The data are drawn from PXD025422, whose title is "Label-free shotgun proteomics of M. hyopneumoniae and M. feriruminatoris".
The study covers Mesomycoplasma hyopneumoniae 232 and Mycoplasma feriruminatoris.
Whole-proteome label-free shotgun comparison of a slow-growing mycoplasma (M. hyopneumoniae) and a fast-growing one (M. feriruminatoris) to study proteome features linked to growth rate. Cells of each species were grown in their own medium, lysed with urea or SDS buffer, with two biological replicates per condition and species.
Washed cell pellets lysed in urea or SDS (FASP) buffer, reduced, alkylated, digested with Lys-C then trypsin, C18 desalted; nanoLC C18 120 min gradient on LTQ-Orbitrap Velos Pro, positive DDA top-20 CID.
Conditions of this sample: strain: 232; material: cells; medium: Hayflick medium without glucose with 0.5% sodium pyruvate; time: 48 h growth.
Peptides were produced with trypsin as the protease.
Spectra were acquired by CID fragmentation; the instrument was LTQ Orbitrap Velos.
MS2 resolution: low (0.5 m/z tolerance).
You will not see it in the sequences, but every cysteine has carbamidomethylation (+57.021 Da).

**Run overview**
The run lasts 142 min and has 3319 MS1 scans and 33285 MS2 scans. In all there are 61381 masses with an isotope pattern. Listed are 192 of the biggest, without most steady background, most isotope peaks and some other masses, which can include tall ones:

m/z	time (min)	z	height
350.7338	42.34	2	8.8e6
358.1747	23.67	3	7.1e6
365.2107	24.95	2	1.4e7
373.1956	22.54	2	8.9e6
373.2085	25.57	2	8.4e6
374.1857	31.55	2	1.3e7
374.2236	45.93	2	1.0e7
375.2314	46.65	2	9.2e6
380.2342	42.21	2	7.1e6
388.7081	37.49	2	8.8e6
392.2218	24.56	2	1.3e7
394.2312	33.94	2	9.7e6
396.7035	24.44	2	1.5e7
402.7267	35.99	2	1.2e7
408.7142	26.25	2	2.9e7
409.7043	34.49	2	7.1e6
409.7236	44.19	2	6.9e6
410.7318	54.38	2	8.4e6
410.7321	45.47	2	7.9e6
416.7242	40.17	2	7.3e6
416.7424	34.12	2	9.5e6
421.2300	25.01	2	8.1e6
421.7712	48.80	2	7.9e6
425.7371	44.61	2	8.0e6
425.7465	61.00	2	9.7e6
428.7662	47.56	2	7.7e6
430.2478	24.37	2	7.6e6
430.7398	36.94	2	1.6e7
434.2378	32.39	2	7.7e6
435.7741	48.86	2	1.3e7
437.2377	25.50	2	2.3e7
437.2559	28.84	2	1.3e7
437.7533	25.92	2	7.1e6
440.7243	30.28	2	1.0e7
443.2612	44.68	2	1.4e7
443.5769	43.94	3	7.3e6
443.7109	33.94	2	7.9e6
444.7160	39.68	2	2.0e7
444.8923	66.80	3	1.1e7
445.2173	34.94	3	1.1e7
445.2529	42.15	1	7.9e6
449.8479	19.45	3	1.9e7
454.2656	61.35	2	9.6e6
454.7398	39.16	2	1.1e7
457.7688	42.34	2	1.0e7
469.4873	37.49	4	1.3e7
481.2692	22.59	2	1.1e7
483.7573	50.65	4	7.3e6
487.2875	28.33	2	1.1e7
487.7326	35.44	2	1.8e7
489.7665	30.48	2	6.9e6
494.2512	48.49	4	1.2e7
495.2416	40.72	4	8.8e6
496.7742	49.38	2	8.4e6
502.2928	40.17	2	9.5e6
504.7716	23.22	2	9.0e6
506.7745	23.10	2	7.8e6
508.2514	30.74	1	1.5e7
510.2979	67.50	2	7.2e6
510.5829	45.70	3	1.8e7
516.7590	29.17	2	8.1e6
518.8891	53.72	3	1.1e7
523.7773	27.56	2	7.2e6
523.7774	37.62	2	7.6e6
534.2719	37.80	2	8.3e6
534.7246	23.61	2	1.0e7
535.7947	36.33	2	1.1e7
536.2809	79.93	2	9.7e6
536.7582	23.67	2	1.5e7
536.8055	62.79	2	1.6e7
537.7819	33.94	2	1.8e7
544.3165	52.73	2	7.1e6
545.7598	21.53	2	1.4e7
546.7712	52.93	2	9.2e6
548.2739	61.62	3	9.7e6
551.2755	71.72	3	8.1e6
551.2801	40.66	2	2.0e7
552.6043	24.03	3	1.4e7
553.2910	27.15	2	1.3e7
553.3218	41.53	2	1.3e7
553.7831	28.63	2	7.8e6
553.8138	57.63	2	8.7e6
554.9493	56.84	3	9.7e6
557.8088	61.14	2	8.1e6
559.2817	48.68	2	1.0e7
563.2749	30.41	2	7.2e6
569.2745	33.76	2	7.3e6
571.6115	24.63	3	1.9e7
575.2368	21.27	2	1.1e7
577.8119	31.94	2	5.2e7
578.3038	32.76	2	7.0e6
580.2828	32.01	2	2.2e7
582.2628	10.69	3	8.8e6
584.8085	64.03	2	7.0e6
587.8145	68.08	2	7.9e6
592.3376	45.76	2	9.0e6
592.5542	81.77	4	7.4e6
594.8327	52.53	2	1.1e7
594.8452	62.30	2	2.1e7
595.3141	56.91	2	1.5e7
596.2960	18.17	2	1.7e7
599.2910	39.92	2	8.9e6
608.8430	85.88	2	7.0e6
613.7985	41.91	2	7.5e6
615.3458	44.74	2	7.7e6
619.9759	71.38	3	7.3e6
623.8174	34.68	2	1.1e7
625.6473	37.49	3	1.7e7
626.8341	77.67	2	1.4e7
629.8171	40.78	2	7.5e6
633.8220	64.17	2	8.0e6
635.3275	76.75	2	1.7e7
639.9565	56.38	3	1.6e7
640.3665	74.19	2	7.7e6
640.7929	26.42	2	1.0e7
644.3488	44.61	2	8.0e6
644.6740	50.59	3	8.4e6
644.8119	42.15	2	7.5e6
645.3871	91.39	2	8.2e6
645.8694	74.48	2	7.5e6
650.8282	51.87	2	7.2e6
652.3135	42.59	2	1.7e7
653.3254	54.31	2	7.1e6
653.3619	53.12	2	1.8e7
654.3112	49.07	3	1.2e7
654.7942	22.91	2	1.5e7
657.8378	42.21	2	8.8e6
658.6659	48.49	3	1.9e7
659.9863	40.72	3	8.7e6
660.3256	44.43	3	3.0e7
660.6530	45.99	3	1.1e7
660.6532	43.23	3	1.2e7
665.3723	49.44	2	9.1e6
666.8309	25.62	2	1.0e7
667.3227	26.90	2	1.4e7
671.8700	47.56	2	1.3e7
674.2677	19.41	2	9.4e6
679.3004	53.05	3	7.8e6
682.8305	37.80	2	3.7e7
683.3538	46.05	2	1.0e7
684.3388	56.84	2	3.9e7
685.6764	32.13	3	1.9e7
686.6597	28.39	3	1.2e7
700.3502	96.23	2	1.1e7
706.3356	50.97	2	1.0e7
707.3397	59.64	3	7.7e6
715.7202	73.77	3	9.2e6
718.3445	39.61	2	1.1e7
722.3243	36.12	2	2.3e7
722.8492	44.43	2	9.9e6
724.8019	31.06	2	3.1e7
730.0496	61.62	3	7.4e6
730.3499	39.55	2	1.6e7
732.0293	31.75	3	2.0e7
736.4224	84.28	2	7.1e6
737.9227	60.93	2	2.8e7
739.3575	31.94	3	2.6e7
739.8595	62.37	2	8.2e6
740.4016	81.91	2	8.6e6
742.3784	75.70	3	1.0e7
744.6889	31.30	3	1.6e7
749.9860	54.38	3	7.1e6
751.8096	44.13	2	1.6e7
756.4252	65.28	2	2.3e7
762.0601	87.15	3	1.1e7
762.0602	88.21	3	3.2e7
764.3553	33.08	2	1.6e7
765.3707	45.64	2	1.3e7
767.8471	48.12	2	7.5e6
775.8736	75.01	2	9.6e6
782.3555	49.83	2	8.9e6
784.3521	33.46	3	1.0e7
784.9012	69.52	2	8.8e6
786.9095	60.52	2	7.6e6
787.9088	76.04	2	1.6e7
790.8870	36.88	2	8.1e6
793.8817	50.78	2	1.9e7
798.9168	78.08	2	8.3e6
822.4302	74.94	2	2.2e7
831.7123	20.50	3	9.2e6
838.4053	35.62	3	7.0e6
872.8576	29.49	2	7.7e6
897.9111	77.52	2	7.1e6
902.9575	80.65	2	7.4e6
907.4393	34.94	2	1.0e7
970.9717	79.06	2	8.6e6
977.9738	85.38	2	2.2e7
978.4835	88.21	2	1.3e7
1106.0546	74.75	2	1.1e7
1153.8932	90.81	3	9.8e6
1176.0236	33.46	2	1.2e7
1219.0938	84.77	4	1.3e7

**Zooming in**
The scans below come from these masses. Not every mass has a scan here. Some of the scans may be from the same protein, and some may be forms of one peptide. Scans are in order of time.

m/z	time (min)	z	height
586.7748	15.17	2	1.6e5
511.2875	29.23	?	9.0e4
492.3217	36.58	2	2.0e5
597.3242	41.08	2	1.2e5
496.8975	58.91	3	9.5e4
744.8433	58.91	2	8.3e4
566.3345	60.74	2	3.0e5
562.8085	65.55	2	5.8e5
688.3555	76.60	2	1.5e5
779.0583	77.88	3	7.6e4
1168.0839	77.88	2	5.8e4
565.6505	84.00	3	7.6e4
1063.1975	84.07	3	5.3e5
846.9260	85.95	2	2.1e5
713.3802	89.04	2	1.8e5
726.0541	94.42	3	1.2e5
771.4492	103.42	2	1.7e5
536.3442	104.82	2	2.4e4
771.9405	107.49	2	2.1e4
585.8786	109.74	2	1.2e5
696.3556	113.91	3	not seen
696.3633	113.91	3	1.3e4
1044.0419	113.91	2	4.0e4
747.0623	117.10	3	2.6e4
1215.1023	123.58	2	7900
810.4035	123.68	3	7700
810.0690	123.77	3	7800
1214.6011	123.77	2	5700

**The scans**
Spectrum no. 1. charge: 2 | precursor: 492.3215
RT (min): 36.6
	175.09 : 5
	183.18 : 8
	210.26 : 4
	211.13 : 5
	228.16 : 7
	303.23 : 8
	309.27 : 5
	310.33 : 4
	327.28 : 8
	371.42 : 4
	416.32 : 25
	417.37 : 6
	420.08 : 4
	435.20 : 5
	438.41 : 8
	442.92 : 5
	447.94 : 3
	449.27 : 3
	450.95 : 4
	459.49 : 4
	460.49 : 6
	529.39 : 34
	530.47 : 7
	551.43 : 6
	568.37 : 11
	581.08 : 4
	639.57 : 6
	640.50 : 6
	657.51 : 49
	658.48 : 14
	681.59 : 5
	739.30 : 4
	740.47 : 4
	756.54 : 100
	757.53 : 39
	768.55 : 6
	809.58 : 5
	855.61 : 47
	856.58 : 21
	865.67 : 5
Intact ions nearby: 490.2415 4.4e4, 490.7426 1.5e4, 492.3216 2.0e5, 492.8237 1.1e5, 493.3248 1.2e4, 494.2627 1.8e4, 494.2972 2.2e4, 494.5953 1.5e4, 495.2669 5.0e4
Annotation:
y_1 175.09
y_2 303.23
y_3 416.32
y_4 529.39
y_5 657.51
y_6 756.54
y_7 855.61
b_3 327.28
b_5 568.37
b_6 681.59
b_7 809.58
b_2-H2O 210.26
b_2-NH3 211.13
b_3-H2O 309.27
b_4-NH3 438.41
b_5-NH3 551.43
y_3 13C 417.37
y_4 13C 530.47
y_5 13C 658.48
y_6 13C 757.53
y_7 13C 856.58
Best hit: KVVQILQR
P(correct): 99%
Source protein: ATP synthase subunit beta (atpD, Q601Z5, Mesomycoplasma hyopneumoniae)

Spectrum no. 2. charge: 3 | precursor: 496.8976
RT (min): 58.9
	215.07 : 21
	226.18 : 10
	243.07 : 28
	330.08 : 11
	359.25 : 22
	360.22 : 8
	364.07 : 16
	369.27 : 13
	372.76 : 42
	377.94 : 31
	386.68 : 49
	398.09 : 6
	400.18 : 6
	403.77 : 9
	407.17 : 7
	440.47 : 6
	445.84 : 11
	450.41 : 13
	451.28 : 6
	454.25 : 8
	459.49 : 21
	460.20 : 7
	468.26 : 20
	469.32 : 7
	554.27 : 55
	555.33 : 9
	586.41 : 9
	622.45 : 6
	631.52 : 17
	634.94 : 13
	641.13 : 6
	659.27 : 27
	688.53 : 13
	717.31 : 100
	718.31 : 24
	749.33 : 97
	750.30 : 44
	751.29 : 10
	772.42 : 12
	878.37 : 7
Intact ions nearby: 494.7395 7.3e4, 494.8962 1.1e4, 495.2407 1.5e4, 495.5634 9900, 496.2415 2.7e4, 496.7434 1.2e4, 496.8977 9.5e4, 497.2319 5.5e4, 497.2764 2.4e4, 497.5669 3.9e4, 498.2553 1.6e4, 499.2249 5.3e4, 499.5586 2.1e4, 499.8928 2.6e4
Annotation:
y_3 407.17
y_4 554.27
y_5 717.31
y_5²⁺ 359.25
b_6 659.27
b_6²⁺ 330.08
b_7 772.42
b_7²⁺ 386.68
b_8²⁺ 468.26
b_2-H2O 226.18
b_7-H2O²⁺ 377.94
y_4 13C 555.33
y_5 13C 718.31
Best hit: SREGNDLYFEMK
P(correct): 90%
Source protein: ATP synthase subunit beta (atpD, Q601Z5, Mesomycoplasma hyopneumoniae)

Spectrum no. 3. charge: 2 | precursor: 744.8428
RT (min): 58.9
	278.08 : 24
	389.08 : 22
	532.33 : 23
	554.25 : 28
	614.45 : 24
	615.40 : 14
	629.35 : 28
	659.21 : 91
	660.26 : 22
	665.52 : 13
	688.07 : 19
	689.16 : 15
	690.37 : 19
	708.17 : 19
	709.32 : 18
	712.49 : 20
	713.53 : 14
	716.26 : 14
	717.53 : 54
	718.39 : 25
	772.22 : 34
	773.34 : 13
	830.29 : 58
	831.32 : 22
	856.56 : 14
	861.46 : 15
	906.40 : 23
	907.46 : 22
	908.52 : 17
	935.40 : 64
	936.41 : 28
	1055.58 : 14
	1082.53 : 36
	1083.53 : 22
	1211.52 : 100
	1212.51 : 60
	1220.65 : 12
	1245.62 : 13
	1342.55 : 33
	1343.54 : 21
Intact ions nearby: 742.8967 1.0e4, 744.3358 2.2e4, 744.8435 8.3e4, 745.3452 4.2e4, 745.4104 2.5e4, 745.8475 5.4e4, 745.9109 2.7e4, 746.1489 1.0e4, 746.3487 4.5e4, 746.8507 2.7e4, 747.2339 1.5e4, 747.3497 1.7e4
Same neutral mass as scan 2, in a different charge state and at about the same time. Recurring here: that scan's b_6, b_7 and y_4.
Annotation:
y_2 278.08
y_4 554.25
y_6 830.29
y_10 1245.62
b_6 659.21
b_7 772.22
b_8 935.40
b_9 1082.53
b_10 1211.52
b_11 1342.55
y_3-H2O 389.08
y_10-H2O²⁺ 614.45
b_6 13C 660.26
b_7 13C 773.34
y_6 13C 831.32
b_8 13C 936.41
b_9 13C 1083.53
b_10 13C 1212.51
b_11 13C 1343.54
Best hit: SREGNDLYFEMK
P(correct): 99%
Source protein: ATP synthase subunit beta (atpD, Q601Z5, Mesomycoplasma hyopneumoniae)

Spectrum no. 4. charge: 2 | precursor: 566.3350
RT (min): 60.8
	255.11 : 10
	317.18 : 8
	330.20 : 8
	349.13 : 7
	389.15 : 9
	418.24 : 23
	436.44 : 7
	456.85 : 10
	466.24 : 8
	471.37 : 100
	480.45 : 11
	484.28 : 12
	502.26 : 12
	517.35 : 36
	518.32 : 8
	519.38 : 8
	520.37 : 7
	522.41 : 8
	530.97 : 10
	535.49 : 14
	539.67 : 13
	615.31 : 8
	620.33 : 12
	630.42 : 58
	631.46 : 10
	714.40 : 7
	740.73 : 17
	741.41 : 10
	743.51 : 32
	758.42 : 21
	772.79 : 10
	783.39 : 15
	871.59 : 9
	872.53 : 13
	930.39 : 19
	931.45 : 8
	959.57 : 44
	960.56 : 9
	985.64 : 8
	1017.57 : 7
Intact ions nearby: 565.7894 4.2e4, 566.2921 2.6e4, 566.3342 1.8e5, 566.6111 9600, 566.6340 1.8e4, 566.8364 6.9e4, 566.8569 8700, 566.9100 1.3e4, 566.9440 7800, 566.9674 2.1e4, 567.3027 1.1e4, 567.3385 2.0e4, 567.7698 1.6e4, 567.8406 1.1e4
Annotation:
y_3 317.18
y_4 418.24
y_5 517.35
y_6 630.42
y_7 743.51
y_8 872.53
y_9 959.57
y_9²⁺ 480.45
y_10²⁺ 530.97
b_4 389.15
b_5 502.26
b_6 615.31
b_7 714.40
b_10 985.64
y_9-H2O²⁺ 471.37
b_5-H2O 484.28
y_5 13C 518.32
y_6 13C 631.46
y_9 13C 960.56
Best hit: ATSEILVTGIK
P(correct): 99%
Source protein: ATP synthase subunit beta (atpD, Q601Z5, Mesomycoplasma hyopneumoniae)

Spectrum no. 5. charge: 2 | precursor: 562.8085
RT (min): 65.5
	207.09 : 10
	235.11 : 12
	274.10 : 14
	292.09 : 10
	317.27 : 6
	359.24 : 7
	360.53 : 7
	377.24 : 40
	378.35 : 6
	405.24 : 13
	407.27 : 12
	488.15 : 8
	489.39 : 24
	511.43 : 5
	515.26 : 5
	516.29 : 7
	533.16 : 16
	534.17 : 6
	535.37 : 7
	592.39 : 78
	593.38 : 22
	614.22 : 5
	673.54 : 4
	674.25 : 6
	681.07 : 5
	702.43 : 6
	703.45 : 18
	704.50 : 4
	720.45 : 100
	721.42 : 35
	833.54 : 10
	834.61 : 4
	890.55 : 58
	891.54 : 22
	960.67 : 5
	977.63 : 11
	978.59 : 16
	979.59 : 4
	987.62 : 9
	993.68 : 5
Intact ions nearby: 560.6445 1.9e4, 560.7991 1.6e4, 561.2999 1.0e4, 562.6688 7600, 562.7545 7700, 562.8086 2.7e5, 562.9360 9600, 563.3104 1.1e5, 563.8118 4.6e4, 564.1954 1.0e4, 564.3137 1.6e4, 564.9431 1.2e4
Annotation:
y_3 407.27
y_4 535.37
y_5 592.39
y_6 720.45
y_7 833.54
y_8 890.55
y_9 977.63
y_9²⁺ 489.39
b_2 235.11
b_3 292.09
b_4 405.24
b_5 533.16
b_9 978.59
y_6-H2O 702.43
y_6-NH3 703.45
b_3-H2O 274.10
b_5-H2O 515.26
b_5-NH3 516.29
a_2 207.09
a_4 377.24
b_5 13C 534.17
y_5 13C 593.38
y_6-NH3 13C 704.50
y_6 13C 721.42
y_7 13C 834.61
y_8 13C 891.54
b_9 13C 979.59
Best hit: FSGIQGQFIK
P(correct): 99%
Source protein: ATP synthase subunit beta (atpD, Q601Z5, Mesomycoplasma hyopneumoniae)

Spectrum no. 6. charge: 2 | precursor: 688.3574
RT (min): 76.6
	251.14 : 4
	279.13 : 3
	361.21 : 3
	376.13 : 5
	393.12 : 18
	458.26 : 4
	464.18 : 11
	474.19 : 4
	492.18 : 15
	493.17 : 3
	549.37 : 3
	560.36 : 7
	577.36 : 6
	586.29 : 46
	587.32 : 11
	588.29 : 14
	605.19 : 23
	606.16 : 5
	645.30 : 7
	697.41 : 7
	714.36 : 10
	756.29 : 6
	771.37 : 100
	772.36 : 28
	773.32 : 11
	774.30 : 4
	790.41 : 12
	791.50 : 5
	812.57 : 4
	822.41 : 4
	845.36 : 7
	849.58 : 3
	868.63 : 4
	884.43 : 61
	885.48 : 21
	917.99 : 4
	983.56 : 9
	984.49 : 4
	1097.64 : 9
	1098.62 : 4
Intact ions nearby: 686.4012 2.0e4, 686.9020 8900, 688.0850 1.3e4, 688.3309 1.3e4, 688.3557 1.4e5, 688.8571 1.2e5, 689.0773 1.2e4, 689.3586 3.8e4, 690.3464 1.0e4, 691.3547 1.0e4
Annotation:
y_6 586.29
y_7 714.36
y_8 771.37
y_9 884.43
y_10 983.56
y_11 1097.64
y_11²⁺ 549.37
b_2 279.13
b_3 393.12
b_4 492.18
b_5 605.19
b_7 790.41
y_7-NH3 697.41
b_4-H2O 474.19
b_5-NH3 588.29
b_6-NH3 645.30
a_2 251.14
a_4 464.18
a_5 577.36
b_4 13C 493.17
b_5 13C 606.16
b_7 13C 791.50
y_9 13C 885.48
y_10 13C 984.49
Best hit: MFNVLGQPIDGGK
P(correct): 99%
Source protein: ATP synthase subunit beta (atpD, Q601Z5, Mesomycoplasma hyopneumoniae)

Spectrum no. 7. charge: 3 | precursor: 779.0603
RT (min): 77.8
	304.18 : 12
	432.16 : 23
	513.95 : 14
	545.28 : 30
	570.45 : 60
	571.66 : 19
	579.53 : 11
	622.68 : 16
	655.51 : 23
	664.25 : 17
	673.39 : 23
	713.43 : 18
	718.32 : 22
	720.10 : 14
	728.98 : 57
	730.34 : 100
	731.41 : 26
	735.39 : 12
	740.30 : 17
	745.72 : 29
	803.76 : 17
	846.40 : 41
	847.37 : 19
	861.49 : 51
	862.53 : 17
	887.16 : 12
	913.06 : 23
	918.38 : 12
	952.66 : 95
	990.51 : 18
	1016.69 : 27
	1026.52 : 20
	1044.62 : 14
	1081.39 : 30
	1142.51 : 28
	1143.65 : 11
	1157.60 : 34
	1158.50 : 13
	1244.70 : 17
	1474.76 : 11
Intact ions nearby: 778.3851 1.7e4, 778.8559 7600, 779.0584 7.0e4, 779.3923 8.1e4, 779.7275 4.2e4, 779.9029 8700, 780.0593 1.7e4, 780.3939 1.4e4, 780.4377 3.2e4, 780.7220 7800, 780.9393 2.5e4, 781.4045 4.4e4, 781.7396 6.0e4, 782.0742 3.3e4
Annotation:
y_2 304.18
y_3 432.16
y_4 545.28
y_5 673.39
y_6 730.34
y_7 861.49
y_8 990.51
y_13²⁺ 745.72
b_7 718.32
b_8 846.40
b_10 1044.62
b_11 1157.60
b_11²⁺ 579.53
b_12 1244.70
b_12²⁺ 622.68
b_14 1474.76
b_15²⁺ 803.76
b_18²⁺ 952.66
b_19²⁺ 1016.69
b_20²⁺ 1081.39
y_6-NH3 713.43
b_10-H2O 1026.52
b_10-H2O²⁺ 513.95
b_11-H2O²⁺ 570.45
b_13-H2O²⁺ 664.25
b_14-H2O²⁺ 728.98
b_17-H2O²⁺ 887.16
y_6 13C 731.41
b_8 13C 847.37
y_7 13C 862.53
b_11 13C 1158.50
Best hit: IPSTVGYQPTLSTEMGQLQER
P(correct): 99%
Source protein: ATP synthase subunit beta (atpD, Q601Z5, Mesomycoplasma hyopneumoniae)

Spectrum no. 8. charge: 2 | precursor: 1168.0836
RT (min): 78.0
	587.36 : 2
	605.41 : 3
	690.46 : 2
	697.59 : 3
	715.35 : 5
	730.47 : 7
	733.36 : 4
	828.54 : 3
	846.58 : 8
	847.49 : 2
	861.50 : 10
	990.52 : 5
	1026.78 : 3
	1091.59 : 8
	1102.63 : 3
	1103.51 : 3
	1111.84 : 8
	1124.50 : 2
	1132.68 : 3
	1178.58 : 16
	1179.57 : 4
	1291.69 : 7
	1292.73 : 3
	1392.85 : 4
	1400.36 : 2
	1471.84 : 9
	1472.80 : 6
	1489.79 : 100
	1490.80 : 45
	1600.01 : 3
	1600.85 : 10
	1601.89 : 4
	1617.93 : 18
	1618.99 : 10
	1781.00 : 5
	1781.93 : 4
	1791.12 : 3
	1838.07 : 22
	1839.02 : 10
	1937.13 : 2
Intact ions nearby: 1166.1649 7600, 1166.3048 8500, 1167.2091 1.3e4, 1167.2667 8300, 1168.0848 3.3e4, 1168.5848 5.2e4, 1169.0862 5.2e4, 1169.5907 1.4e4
The same neutral mass as scan 7, at another charge and at about the same time. Recurring here: that scan's b_8, y_6, y_7 and y_8.
Annotation:
y_6 730.47
y_7 861.50
y_8 990.52
y_9 1091.59
y_10 1178.58
y_11 1291.69
y_12 1392.85
y_13 1489.79
y_14 1617.93
y_15 1781.00
y_16 1838.07
y_17 1937.13
y_20²⁺ 1111.84
b_8 846.58
b_17 1791.12
y_13-H2O 1471.84
y_14-NH3 1600.85
y_20-H2O²⁺ 1102.63
b_8-H2O 828.54
a_7 690.46
b_8 13C 847.49
y_10 13C 1179.57
y_11 13C 1292.73
y_13 13C 1490.80
y_14-NH3 13C 1601.89
y_14 13C 1618.99
y_15 13C 1781.93
y_16 13C 1839.02
Best hit: IPSTVGYQPTLSTEMGQLQER
P(correct): 99%
Source protein: ATP synthase subunit beta (atpD, Q601Z5, Mesomycoplasma hyopneumoniae)

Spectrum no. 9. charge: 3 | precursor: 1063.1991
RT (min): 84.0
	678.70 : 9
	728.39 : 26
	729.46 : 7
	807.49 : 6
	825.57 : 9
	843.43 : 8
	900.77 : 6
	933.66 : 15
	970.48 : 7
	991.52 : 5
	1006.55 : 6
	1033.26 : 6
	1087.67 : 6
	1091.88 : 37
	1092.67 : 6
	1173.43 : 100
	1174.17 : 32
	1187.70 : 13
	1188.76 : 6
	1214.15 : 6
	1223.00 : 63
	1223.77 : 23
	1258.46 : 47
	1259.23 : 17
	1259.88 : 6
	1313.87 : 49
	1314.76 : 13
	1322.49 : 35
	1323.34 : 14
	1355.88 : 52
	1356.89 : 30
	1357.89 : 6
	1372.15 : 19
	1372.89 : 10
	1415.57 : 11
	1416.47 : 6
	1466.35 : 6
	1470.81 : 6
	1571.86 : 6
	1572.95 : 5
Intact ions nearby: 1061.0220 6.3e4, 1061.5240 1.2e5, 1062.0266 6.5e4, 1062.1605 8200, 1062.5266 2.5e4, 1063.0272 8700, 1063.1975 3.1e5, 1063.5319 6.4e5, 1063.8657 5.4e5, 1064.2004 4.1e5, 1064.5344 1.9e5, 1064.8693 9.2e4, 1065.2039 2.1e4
Annotation:
y_11 1187.70
y_13 1355.88
y_13²⁺ 678.70
y_14 1470.81
y_15 1571.86
y_17²⁺ 900.77
y_21²⁺ 1091.88
y_21³⁺ 728.39
y_22²⁺ 1173.43
y_23²⁺ 1223.00
y_25²⁺ 1322.49
y_27²⁺ 1415.57
b_9 843.43
b_10 1006.55
b_25²⁺ 1259.88
y_20-H2O²⁺ 1033.26
b_9-H2O 825.57
b_11-H2O 1087.67
y_24²⁺ or y_12 1258.46
b_27²⁺ or y_26²⁺ 1372.15
y_11 13C 1188.76
y_13 13C 1356.89
y_15 13C 1572.95
Best hit: GSITSVQAVYVPADDITDPAPATTFSHLDAK
P(correct): 90%
Source protein: ATP synthase subunit beta (atpD, Q601Z5, Mesomycoplasma hyopneumoniae)

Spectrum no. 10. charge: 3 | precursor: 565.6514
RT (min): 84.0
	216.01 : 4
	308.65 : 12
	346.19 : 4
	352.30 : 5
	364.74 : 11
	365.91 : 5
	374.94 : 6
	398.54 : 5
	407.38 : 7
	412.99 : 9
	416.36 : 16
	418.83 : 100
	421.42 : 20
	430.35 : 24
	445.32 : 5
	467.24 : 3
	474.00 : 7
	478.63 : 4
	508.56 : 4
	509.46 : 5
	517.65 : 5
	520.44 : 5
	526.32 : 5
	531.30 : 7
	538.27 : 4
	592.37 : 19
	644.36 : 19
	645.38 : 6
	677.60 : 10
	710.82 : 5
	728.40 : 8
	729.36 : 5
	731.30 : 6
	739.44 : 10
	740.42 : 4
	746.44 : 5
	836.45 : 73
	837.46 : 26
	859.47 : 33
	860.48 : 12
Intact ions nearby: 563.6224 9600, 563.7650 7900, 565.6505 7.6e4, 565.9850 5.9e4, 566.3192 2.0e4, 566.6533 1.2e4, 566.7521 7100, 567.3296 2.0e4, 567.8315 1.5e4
Annotation:
y_3 346.19
y_4 445.32
y_5 592.37
y_6 739.44
y_7 836.45
y_7²⁺ 418.83
y_9²⁺ 526.32
b_4 531.30
b_5 644.36
b_6 731.30
b_7 859.47
b_7²⁺ 430.35
b_12²⁺ 710.82
b_7-H2O²⁺ 421.42
b_5 13C 645.38
y_6 13C 740.42
y_7 13C 837.46
b_7 13C 860.48
Best hit: IRNFLSQPFFVAQK
P(correct): 99%
Source protein: ATP synthase subunit beta (atpD, Q601Z5, Mesomycoplasma hyopneumoniae)

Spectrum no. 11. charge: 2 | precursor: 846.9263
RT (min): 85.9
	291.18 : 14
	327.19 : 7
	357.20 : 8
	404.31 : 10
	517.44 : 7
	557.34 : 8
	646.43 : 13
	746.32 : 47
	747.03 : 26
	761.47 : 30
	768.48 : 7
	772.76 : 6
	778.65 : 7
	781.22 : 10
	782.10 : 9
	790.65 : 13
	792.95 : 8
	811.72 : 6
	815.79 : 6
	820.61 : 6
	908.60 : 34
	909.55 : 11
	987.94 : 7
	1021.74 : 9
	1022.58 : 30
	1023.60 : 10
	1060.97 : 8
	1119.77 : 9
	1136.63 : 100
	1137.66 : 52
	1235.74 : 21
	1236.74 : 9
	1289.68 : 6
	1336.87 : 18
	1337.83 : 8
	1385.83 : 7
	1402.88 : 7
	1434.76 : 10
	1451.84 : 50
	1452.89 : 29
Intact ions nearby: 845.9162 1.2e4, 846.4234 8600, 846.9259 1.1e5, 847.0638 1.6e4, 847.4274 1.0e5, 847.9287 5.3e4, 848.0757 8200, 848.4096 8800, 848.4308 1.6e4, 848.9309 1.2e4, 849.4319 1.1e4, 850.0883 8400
Annotation:
y_3 291.18
y_4 404.31
y_5 517.44
y_6 646.43
y_7 761.47
y_8 908.60
y_9 1022.58
y_10 1136.63
y_11 1235.74
y_12 1336.87
y_13 1451.84
y_14²⁺ 790.65
b_3 357.20
b_5 557.34
b_11 1289.68
b_12 1402.88
y_13-NH3 1434.76
b_7-NH3 768.48
b_12-NH3 1385.83
y_8 13C 909.55
y_9 13C 1023.60
y_10 13C 1137.66
y_11 13C 1236.74
y_12 13C 1337.83
y_13 13C 1452.89
Best hit: IQDTVNNFDELLSGK
P(correct): 99%
Source protein: ATP synthase subunit beta (atpD, Q601Z5, Mesomycoplasma hyopneumoniae)

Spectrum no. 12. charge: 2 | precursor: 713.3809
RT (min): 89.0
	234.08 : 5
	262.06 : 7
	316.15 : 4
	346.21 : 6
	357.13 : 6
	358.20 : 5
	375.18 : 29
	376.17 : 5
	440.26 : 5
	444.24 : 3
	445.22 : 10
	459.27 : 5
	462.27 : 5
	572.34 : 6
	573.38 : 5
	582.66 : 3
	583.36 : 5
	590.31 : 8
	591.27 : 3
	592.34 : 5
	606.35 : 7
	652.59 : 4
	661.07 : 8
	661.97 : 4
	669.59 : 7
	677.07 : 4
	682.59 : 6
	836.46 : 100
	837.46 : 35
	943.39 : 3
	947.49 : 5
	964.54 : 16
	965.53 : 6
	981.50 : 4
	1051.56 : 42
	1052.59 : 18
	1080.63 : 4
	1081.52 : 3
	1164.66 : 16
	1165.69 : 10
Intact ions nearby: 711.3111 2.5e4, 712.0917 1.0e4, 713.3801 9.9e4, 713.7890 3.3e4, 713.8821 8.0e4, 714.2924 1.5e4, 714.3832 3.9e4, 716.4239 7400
Relative to scan 10, this peptide measures about 269.19 Da lighter. Shared peaks include scan 10's y_3, y_5 and y_7. Moved by the same mass: that scan's b_4 to 262.06 (b_2 here), b_5 to 375.18 (b_3 here), b_6 to 462.27 (b_4 here), b_7 to 590.31 (b_5 here).
Annotation:
y_3 346.21
y_5 592.34
y_7 836.46
y_8 964.54
y_9 1051.56
y_10 1164.66
b_2 262.06
b_3 375.18
b_4 462.27
b_5 590.31
b_8 981.50
b_9 1080.63
y_8-NH3 947.49
b_3-H2O 357.13
b_4-H2O 444.24
b_5-H2O 572.34
a_2 234.08
b_4-NH3 or y_4 445.22
b_3 13C 376.17
b_5 13C 591.27
y_7 13C 837.46
y_8 13C 965.53
y_9 13C 1052.59
b_9 13C 1081.52
y_10 13C 1165.69
Best hit: NFLSQPFFVAQK
P(correct): 99%
Source protein: ATP synthase subunit beta (atpD, Q601Z5, Mesomycoplasma hyopneumoniae)

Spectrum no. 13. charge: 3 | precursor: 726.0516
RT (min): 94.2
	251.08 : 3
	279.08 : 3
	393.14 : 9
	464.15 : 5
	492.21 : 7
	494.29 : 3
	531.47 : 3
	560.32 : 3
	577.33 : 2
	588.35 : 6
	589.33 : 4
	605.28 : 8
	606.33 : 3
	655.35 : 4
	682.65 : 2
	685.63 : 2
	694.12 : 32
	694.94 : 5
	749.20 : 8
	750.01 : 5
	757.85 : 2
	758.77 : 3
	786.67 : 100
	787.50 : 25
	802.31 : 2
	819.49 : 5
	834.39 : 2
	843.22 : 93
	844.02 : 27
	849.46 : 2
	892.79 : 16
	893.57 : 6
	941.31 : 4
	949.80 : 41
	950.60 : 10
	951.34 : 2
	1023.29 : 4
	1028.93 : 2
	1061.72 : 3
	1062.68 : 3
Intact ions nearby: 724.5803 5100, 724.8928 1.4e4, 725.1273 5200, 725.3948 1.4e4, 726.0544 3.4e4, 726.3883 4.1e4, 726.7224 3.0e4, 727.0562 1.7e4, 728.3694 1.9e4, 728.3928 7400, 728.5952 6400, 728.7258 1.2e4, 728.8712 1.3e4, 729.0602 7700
Against scan 6, the neutral mass is about 800.43 Da heavier. Recurring here: that scan's b_2, b_3, b_4 and b_5. Shifted by that mass, divided by the ion's charge: that scan's y_11²⁺ to 949.80 (y_18²⁺ here).
Annotation:
y_4 494.29
y_7 819.49
y_10 1061.72
y_10²⁺ 531.47
y_13²⁺ 694.12
y_14²⁺ 757.85
y_15²⁺ 786.67
y_16²⁺ 843.22
y_17²⁺ 892.79
y_18²⁺ 949.80
b_2 279.08
b_3 393.14
b_4 492.21
b_5 605.28
b_5-NH3 588.35
a_2 251.08
a_5 577.33
y_10 13C 1062.68
Best hit: MFNVLGQPIDGGKPLDSFIK
P(correct): 99%
Source protein: ATP synthase subunit beta (atpD, Q601Z5, Mesomycoplasma hyopneumoniae)

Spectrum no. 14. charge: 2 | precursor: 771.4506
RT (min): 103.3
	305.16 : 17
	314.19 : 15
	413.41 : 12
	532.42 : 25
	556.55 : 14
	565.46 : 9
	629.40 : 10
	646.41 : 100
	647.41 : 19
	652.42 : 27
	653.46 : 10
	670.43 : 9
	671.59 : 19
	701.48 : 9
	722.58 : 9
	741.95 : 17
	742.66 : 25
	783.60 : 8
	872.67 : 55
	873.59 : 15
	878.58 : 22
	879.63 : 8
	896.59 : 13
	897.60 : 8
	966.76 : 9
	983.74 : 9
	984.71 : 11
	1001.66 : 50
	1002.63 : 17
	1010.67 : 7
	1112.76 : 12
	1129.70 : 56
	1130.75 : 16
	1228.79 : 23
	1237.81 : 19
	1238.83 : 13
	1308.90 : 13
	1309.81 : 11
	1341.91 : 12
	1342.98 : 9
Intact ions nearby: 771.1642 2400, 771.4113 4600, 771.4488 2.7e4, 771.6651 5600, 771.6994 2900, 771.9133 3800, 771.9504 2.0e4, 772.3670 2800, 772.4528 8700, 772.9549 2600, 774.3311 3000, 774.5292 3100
Annotation:
y_3 305.16
y_5 532.42
y_6 646.41
y_8 872.67
y_9 1001.66
y_10 1129.70
y_10²⁺ 565.46
y_11 1228.79
y_12 1341.91
y_12²⁺ 671.59
b_3 314.19
b_4 413.41
b_6 670.43
b_7 783.60
b_8 896.59
b_9 1010.67
b_11 1237.81
b_12 1308.90
y_6-NH3 629.40
y_9-H2O 983.74
y_9-NH3 984.71
y_10-NH3 1112.76
y_10-H2O²⁺ 556.55
b_6-H2O 652.42
b_8-H2O 878.58
y_6 13C 647.41
y_8 13C 873.59
b_8 13C 897.60
y_9 13C 1002.63
y_10 13C 1130.75
b_11 13C 1238.83
b_12 13C 1309.81
y_12 13C 1342.98
Best hit: TVLVQELINNIASK
P(correct): 99%
Source protein: ATP synthase subunit beta (atpD, Q601Z5, Mesomycoplasma hyopneumoniae)

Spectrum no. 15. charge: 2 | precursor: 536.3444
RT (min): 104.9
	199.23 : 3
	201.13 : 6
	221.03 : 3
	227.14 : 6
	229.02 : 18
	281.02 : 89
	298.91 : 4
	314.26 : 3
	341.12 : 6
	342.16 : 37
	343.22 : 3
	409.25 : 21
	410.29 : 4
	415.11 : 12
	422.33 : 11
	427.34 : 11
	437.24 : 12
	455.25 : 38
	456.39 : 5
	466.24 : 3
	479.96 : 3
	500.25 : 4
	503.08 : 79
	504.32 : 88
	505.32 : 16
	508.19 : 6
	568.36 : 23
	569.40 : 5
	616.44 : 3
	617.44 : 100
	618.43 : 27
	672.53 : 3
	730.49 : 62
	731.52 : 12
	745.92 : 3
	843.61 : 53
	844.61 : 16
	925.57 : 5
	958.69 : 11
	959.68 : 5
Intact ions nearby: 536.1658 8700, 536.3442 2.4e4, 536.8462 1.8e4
Annotation:
y_4 504.32
y_5 617.44
y_6 730.49
y_7 843.61
y_7²⁺ 422.33
y_8 958.69
y_8²⁺ 479.96
b_2 229.02
b_3 342.16
b_4 455.25
b_5 568.36
b_8 925.57
b_4-H2O 437.24
a_2 201.13
a_3 314.26
a_4 427.34
b_4 13C 456.39
y_4 13C 505.32
b_5 13C 569.40
y_5 13C 618.43
y_6 13C 731.52
y_7 13C 844.61
y_8 13C 959.68
Best hit: IDLLIPFIK
P(correct): 99%
Source protein: ATP synthase subunit beta (atpD, Q601Z5, Mesomycoplasma hyopneumoniae)

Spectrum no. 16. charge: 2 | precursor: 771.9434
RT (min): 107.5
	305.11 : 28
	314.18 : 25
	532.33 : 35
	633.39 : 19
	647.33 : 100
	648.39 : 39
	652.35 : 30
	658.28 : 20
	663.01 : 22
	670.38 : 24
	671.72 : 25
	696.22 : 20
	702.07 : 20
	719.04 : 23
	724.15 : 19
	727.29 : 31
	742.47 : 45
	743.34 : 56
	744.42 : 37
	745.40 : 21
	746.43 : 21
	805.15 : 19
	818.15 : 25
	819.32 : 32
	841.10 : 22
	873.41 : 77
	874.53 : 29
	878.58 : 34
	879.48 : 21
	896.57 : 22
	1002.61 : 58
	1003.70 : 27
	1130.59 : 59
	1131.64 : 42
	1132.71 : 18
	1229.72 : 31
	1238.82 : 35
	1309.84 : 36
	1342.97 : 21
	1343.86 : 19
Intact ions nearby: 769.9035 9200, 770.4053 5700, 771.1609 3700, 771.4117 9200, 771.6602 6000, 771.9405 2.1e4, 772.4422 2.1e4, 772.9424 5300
Relative to scan 14, the neutral mass is about 0.99 Da heavier. Shared peaks include that scan's b_3, b_6, b_8, y_3 and y_5.
Annotation:
y_3 305.11
y_5 532.33
y_6 647.33
y_8 873.41
y_9 1002.61
y_10 1130.59
y_11 1229.72
b_3 314.18
b_6 670.38
b_8 896.57
b_11 1238.82
b_12 1309.84
y_12-H2O²⁺ 663.01
b_6-H2O 652.35
b_8-H2O 878.58
y_6 13C 648.39
y_8 13C 874.53
y_9 13C 1003.70
y_10 13C 1131.64
Best hit: TVLVQELIN[Deamidated]NIASK
P(correct): 90%
Not ruled out: TVLVQELINN[Deamidated]IASK, probability 10%
The fragments leave the site open.
Source protein: ATP synthase subunit beta (atpD, Q601Z5, Mesomycoplasma hyopneumoniae)

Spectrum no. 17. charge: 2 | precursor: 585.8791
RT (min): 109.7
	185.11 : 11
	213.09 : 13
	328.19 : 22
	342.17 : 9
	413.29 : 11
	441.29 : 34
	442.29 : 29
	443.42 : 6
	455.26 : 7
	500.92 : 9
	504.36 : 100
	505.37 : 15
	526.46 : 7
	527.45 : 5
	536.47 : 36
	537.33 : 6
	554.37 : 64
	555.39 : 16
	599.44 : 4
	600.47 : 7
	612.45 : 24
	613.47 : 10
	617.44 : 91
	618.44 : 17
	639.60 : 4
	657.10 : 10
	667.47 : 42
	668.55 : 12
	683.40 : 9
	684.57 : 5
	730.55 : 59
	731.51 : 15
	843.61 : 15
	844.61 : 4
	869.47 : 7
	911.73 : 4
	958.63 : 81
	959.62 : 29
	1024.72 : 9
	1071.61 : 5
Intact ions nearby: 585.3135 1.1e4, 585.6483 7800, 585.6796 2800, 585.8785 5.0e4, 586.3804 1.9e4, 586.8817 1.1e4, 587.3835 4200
Against scan 15, this peptide measures about 99.07 Da heavier. Shared peaks include that scan's y_4, y_5, y_6, y_7 and y_8. Moved by the same mass: that scan's b_2 to 328.19 (b_3 here), b_3 to 441.29 (b_4 here), b_4 to 554.37 (b_5 here), b_5 to 667.47 (b_6 here), b_8 to 1024.72 (b_9 here).
Annotation:
y_4 504.36
y_5 617.44
y_6 730.55
y_7 843.61
y_8 958.63
y_9 1071.61
y_9²⁺ 536.47
b_2 213.09
b_3 328.19
b_4 441.29
b_5 554.37
b_6 667.47
b_8 911.73
b_9 1024.72
y_5-H2O 599.44
y_5-NH3 600.47
a_2 185.11
a_4 413.29
a_5 526.46
a_6 639.60
y_4 13C 505.37
b_5 13C 555.39
y_5 13C 618.44
b_6 13C 668.55
y_6 13C 731.51
y_7 13C 844.61
y_8 13C 959.62
Best hit: VIDLLIPFIK
P(correct): 99%
Source protein: ATP synthase subunit beta (atpD, Q601Z5, Mesomycoplasma hyopneumoniae)

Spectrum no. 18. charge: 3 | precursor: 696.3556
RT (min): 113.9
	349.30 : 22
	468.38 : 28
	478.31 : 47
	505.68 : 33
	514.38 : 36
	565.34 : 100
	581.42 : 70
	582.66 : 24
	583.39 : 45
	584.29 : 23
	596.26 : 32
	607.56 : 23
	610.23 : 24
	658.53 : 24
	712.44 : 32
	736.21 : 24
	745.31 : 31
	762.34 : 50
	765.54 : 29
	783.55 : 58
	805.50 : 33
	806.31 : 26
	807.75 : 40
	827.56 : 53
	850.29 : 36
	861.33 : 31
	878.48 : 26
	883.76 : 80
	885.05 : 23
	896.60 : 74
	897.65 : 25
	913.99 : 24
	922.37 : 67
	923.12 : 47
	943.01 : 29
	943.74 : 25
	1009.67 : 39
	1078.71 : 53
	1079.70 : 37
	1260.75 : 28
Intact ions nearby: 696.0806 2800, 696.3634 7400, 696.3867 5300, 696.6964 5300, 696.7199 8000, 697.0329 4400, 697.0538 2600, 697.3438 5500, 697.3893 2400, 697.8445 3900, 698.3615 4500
Annotation:
y_3 349.30
y_4 478.31
y_5 565.34
y_8 922.37
y_10 1078.71
y_11²⁺ 596.26
y_14²⁺ 745.31
b_6 712.44
b_7 783.55
b_8 896.60
b_9 1009.67
b_9²⁺ 505.68
b_11²⁺ 583.39
b_14²⁺ 762.34
b_15²⁺ 805.50
y_14-H2O²⁺ 736.21
b_4-H2O 468.38
b_5-H2O 581.42
b_7-H2O 765.54
b_8-H2O 878.48
b_8 13C 897.65
y_10 13C 1079.70
Best hit: ELQDIIAILGVDELSESDK
P(correct): 90%
Source protein: ATP synthase subunit beta (atpD, Q601Z5, Mesomycoplasma hyopneumoniae)

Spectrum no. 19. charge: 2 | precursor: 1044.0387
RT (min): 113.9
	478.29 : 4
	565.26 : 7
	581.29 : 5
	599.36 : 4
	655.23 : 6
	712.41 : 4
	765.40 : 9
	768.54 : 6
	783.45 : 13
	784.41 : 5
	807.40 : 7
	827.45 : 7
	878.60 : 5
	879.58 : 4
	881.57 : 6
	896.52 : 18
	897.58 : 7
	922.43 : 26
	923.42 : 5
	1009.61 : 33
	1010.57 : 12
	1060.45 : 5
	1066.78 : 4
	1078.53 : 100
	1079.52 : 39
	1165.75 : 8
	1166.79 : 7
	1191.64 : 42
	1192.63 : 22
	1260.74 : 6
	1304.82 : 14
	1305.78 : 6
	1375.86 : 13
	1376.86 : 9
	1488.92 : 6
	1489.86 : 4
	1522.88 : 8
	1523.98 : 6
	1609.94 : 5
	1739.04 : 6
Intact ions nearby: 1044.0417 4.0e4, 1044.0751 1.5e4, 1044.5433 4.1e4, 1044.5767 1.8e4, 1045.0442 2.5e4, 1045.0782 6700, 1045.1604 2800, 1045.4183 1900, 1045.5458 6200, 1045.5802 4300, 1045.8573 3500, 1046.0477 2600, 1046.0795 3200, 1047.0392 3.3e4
The same neutral mass as scan 18, in a different charge state and at about the same time. Shared peaks include that scan's b_6, b_7, b_8, b_9, y_4, y_5, y_8 and y_10.
Annotation:
y_4 478.29
y_5 565.26
y_7 807.40
y_8 922.43
y_10 1078.53
y_11 1191.64
y_12 1304.82
y_13 1375.86
y_14 1488.92
b_5 599.36
b_6 712.41
b_7 783.45
b_8 896.52
b_9 1009.61
b_10 1066.78
b_11 1165.75
b_14 1522.88
b_15 1609.94
b_16 1739.04
y_10-H2O 1060.45
b_5-H2O 581.29
b_7-H2O 765.40
b_8-H2O 878.60
b_7 13C 784.41
b_8 13C 897.58
y_8 13C 923.42
b_9 13C 1010.57
y_10 13C 1079.52
b_11 13C 1166.79
y_11 13C 1192.63
y_12 13C 1305.78
y_13 13C 1376.86
y_14 13C 1489.86
b_14 13C 1523.98
Best hit: ELQDIIAILGVDELSESDK
P(correct): 99%
Source protein: ATP synthase subunit beta (atpD, Q601Z5, Mesomycoplasma hyopneumoniae)

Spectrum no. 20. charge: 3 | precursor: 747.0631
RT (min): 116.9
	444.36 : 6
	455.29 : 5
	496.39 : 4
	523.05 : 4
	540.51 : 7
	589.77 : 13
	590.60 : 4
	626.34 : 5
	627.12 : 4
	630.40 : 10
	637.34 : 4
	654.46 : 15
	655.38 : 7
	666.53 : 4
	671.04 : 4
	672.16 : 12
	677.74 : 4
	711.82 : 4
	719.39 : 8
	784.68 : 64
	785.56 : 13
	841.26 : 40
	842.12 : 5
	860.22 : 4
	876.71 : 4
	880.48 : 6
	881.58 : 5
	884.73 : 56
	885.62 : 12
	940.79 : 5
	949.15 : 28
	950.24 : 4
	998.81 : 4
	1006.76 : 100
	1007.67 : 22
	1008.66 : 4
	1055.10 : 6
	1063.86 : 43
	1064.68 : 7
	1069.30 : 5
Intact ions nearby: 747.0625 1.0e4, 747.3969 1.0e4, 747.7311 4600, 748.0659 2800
Annotation:
y_4 444.36
y_6 630.40
y_8 880.48
y_10²⁺ 540.51
y_11²⁺ 589.77
y_14²⁺ 784.68
y_15²⁺ 841.26
y_16²⁺ 884.73
y_17²⁺ 949.15
y_18²⁺ 1006.76
y_19²⁺ 1063.86
b_4-NH3 455.29
y_12²⁺ or b_6-H2O 654.46
Best hit: INDESIIFEVAQHLGEGIVR
P(correct): 99%
Source protein: ATP synthase subunit beta (atpD, Q601Z5, Mesomycoplasma hyopneumoniae)

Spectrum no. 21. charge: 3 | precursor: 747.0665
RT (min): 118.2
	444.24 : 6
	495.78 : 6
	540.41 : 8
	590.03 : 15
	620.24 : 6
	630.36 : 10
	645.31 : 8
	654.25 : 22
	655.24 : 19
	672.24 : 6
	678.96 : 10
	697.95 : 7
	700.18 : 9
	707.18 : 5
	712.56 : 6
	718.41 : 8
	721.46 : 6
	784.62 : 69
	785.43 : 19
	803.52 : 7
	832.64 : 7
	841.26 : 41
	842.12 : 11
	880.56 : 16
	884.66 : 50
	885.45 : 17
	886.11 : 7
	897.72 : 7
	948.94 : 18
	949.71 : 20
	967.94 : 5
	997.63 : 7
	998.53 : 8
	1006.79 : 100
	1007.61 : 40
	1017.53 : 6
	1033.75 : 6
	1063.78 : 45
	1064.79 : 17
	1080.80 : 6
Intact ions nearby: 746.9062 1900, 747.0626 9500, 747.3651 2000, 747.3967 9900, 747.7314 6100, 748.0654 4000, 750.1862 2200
The same precursor as scan 20. The peaks in common include scan 20's y_10²⁺, y_11²⁺, y_14²⁺, y_15²⁺, y_16²⁺, y_17²⁺, y_18²⁺ and y_19²⁺.
Annotation:
y_6 630.36
y_8 880.56
y_10²⁺ 540.41
y_11²⁺ 590.03
y_14²⁺ 784.62
y_15²⁺ 841.26
y_16²⁺ 884.66
y_17²⁺ 948.94
y_18²⁺ 1006.79
y_19²⁺ 1063.78
b_6 672.24
y_18-H2O²⁺ 997.63
b_6-H2O or y_12²⁺ 654.25
Best hit: INDESIIFEVAQHLGEGIVR
P(correct): 90%
Source protein: ATP synthase subunit beta (atpD, Q601Z5, Mesomycoplasma hyopneumoniae)

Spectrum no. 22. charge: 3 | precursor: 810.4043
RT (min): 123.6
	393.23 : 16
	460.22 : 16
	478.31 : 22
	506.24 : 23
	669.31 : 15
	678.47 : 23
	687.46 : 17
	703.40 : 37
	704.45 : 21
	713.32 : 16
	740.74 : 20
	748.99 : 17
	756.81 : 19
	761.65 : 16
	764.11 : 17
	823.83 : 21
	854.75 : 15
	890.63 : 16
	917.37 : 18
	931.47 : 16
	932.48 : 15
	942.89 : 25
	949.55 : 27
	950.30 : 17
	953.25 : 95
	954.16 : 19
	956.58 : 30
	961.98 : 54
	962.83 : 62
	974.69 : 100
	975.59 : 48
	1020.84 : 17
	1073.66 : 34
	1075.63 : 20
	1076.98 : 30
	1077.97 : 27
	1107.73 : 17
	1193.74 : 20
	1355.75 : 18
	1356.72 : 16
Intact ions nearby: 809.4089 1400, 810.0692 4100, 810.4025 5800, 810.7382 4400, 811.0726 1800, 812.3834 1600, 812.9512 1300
Annotation:
y_4 460.22
y_6 703.40
y_8 917.37
y_9 974.69
y_10 1073.66
y_13²⁺ 748.99
y_17²⁺ 961.98
y_19²⁺ 1075.63
b_3 393.23
b_4 506.24
b_11 1355.75
b_11²⁺ 678.47
b_13²⁺ 756.81
b_18²⁺ 1020.84
b_19²⁺ 1076.98
y_9-H2O 956.58
y_17-H2O²⁺ 953.25
b_11-H2O²⁺ 669.31
b_15-H2O²⁺ 854.75
a_4 478.31
y_6 13C 704.45
y_9 13C 975.59
b_11 13C 1356.72
Best hit: YDNIPEEAFLYVGTIDQALEK as its M+1 isotope
P(correct): 90%
Source protein: ATP synthase subunit beta (atpD, Q601Z5, Mesomycoplasma hyopneumoniae)

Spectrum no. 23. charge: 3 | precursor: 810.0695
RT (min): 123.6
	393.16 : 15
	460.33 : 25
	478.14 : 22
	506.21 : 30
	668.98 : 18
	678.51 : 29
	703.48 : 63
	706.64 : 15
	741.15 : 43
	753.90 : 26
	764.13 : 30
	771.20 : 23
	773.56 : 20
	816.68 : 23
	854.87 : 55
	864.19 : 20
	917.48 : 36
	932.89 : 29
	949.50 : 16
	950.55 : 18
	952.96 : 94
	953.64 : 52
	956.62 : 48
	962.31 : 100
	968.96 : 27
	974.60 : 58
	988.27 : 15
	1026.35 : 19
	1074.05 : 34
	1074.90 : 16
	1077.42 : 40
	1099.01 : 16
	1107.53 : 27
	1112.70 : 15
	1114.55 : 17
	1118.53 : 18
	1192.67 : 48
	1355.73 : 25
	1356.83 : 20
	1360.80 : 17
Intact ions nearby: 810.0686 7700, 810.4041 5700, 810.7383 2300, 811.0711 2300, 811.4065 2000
Annotation:
y_4 460.33
y_6 703.48
y_7 816.68
y_8 917.48
y_9 974.60
y_17²⁺ 962.31
b_3 393.16
b_4 506.21
b_10 1192.67
b_11 1355.73
b_11²⁺ 678.51
b_19²⁺ 1077.42
b_15-H2O²⁺ 854.87
b_11 13C 1356.83
Best hit: YDNIPEEAFLYVGTIDQALEK
P(correct): 99%
Source protein: ATP synthase subunit beta (atpD, Q601Z5, Mesomycoplasma hyopneumoniae)

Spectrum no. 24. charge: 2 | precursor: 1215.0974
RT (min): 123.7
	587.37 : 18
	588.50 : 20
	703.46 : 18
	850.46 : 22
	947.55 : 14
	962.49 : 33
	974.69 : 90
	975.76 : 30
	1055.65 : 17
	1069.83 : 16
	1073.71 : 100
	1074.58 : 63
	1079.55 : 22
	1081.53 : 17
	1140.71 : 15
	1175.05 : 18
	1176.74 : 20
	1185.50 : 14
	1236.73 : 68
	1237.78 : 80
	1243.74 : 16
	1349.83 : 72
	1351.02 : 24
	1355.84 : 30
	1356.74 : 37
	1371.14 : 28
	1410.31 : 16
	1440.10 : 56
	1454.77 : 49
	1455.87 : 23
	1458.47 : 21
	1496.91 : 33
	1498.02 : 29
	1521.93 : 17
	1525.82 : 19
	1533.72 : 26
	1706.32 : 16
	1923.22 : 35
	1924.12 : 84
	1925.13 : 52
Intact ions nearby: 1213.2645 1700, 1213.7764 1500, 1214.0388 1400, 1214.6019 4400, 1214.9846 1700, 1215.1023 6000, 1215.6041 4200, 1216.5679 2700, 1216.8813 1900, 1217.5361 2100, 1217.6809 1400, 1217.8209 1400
Annotation:
y_5 588.50
y_6 703.46
y_9 974.69
y_10 1073.71
y_11 1236.73
y_12 1349.83
y_13 1496.91
y_17 1923.22
b_9 1079.55
b_11 1355.84
b_12 1454.77
y_10-H2O 1055.65
y_9 13C 975.76
y_10 13C 1074.58
y_12 13C 1351.02
b_12 13C 1455.87
y_13 13C 1498.02
Best hit: YDNIPEEAFLYVGTIDQALEK as its M+1 isotope
P(correct): 80%
Not ruled out: YDN[Deamidated]IPEEAFLYVGTIDQALEK, probability 10%
The 1 Da shift has two readings: isotope or deamidation.
Source protein: ATP synthase subunit beta (atpD, Q601Z5, Mesomycoplasma hyopneumoniae)

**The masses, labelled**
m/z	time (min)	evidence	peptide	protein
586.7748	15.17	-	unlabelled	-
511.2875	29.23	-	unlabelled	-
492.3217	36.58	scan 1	KVVQILQR	atpD
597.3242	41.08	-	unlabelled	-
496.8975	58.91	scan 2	SREGNDLYFEMK	atpD
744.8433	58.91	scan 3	SREGNDLYFEMK	atpD
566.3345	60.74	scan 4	ATSEILVTGIK	atpD
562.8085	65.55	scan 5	FSGIQGQFIK	atpD
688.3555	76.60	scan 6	MFNVLGQPIDGGK	atpD
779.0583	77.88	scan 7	IPSTVGYQPTLSTEMGQLQER	atpD
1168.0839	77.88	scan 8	IPSTVGYQPTLSTEMGQLQER	atpD
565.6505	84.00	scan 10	IRNFLSQPFFVAQK	atpD
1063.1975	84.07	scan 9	GSITSVQAVYVPADDITDPAPATTFSHLDAK	atpD
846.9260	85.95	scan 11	IQDTVNNFDELLSGK	atpD
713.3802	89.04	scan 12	NFLSQPFFVAQK	atpD
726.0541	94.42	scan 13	MFNVLGQPIDGGKPLDSFIK	atpD
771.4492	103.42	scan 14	TVLVQELINNIASK	atpD
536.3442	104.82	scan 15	IDLLIPFIK	atpD
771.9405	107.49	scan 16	TVLVQELIN[Deamidated]NIASK (site uncertain)	atpD
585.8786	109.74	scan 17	VIDLLIPFIK	atpD
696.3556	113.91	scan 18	ELQDIIAILGVDELSESDK	atpD
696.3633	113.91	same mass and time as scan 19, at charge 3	ELQDIIAILGVDELSESDK	atpD
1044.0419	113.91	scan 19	ELQDIIAILGVDELSESDK	atpD
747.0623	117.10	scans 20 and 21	INDESIIFEVAQHLGEGIVR	atpD
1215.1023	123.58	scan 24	YDNIPEEAFLYVGTIDQALEK as its M+1 isotope (uncertain)	atpD
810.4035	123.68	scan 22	YDNIPEEAFLYVGTIDQALEK as its M+1 isotope	atpD
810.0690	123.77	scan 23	YDNIPEEAFLYVGTIDQALEK	atpD
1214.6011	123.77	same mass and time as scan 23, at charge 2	YDNIPEEAFLYVGTIDQALEK	atpD

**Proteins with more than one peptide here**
- Scans 1, 2, 3, 4, 5, 6, 7, 8, 9, 10, 11, 12, 13, 14, 15, 16, 17, 18, 19, 20, 21, 22, 23 and 24: 17 peptides of ATP synthase subunit beta (atpD, Q601Z5, Mesomycoplasma hyopneumoniae). These scans cover residues 38-57, 92-111, 126-146, 161-174, 188-199, 267-287, 294-324, 365-372, 375-393 and 402-461 of its 471 residues.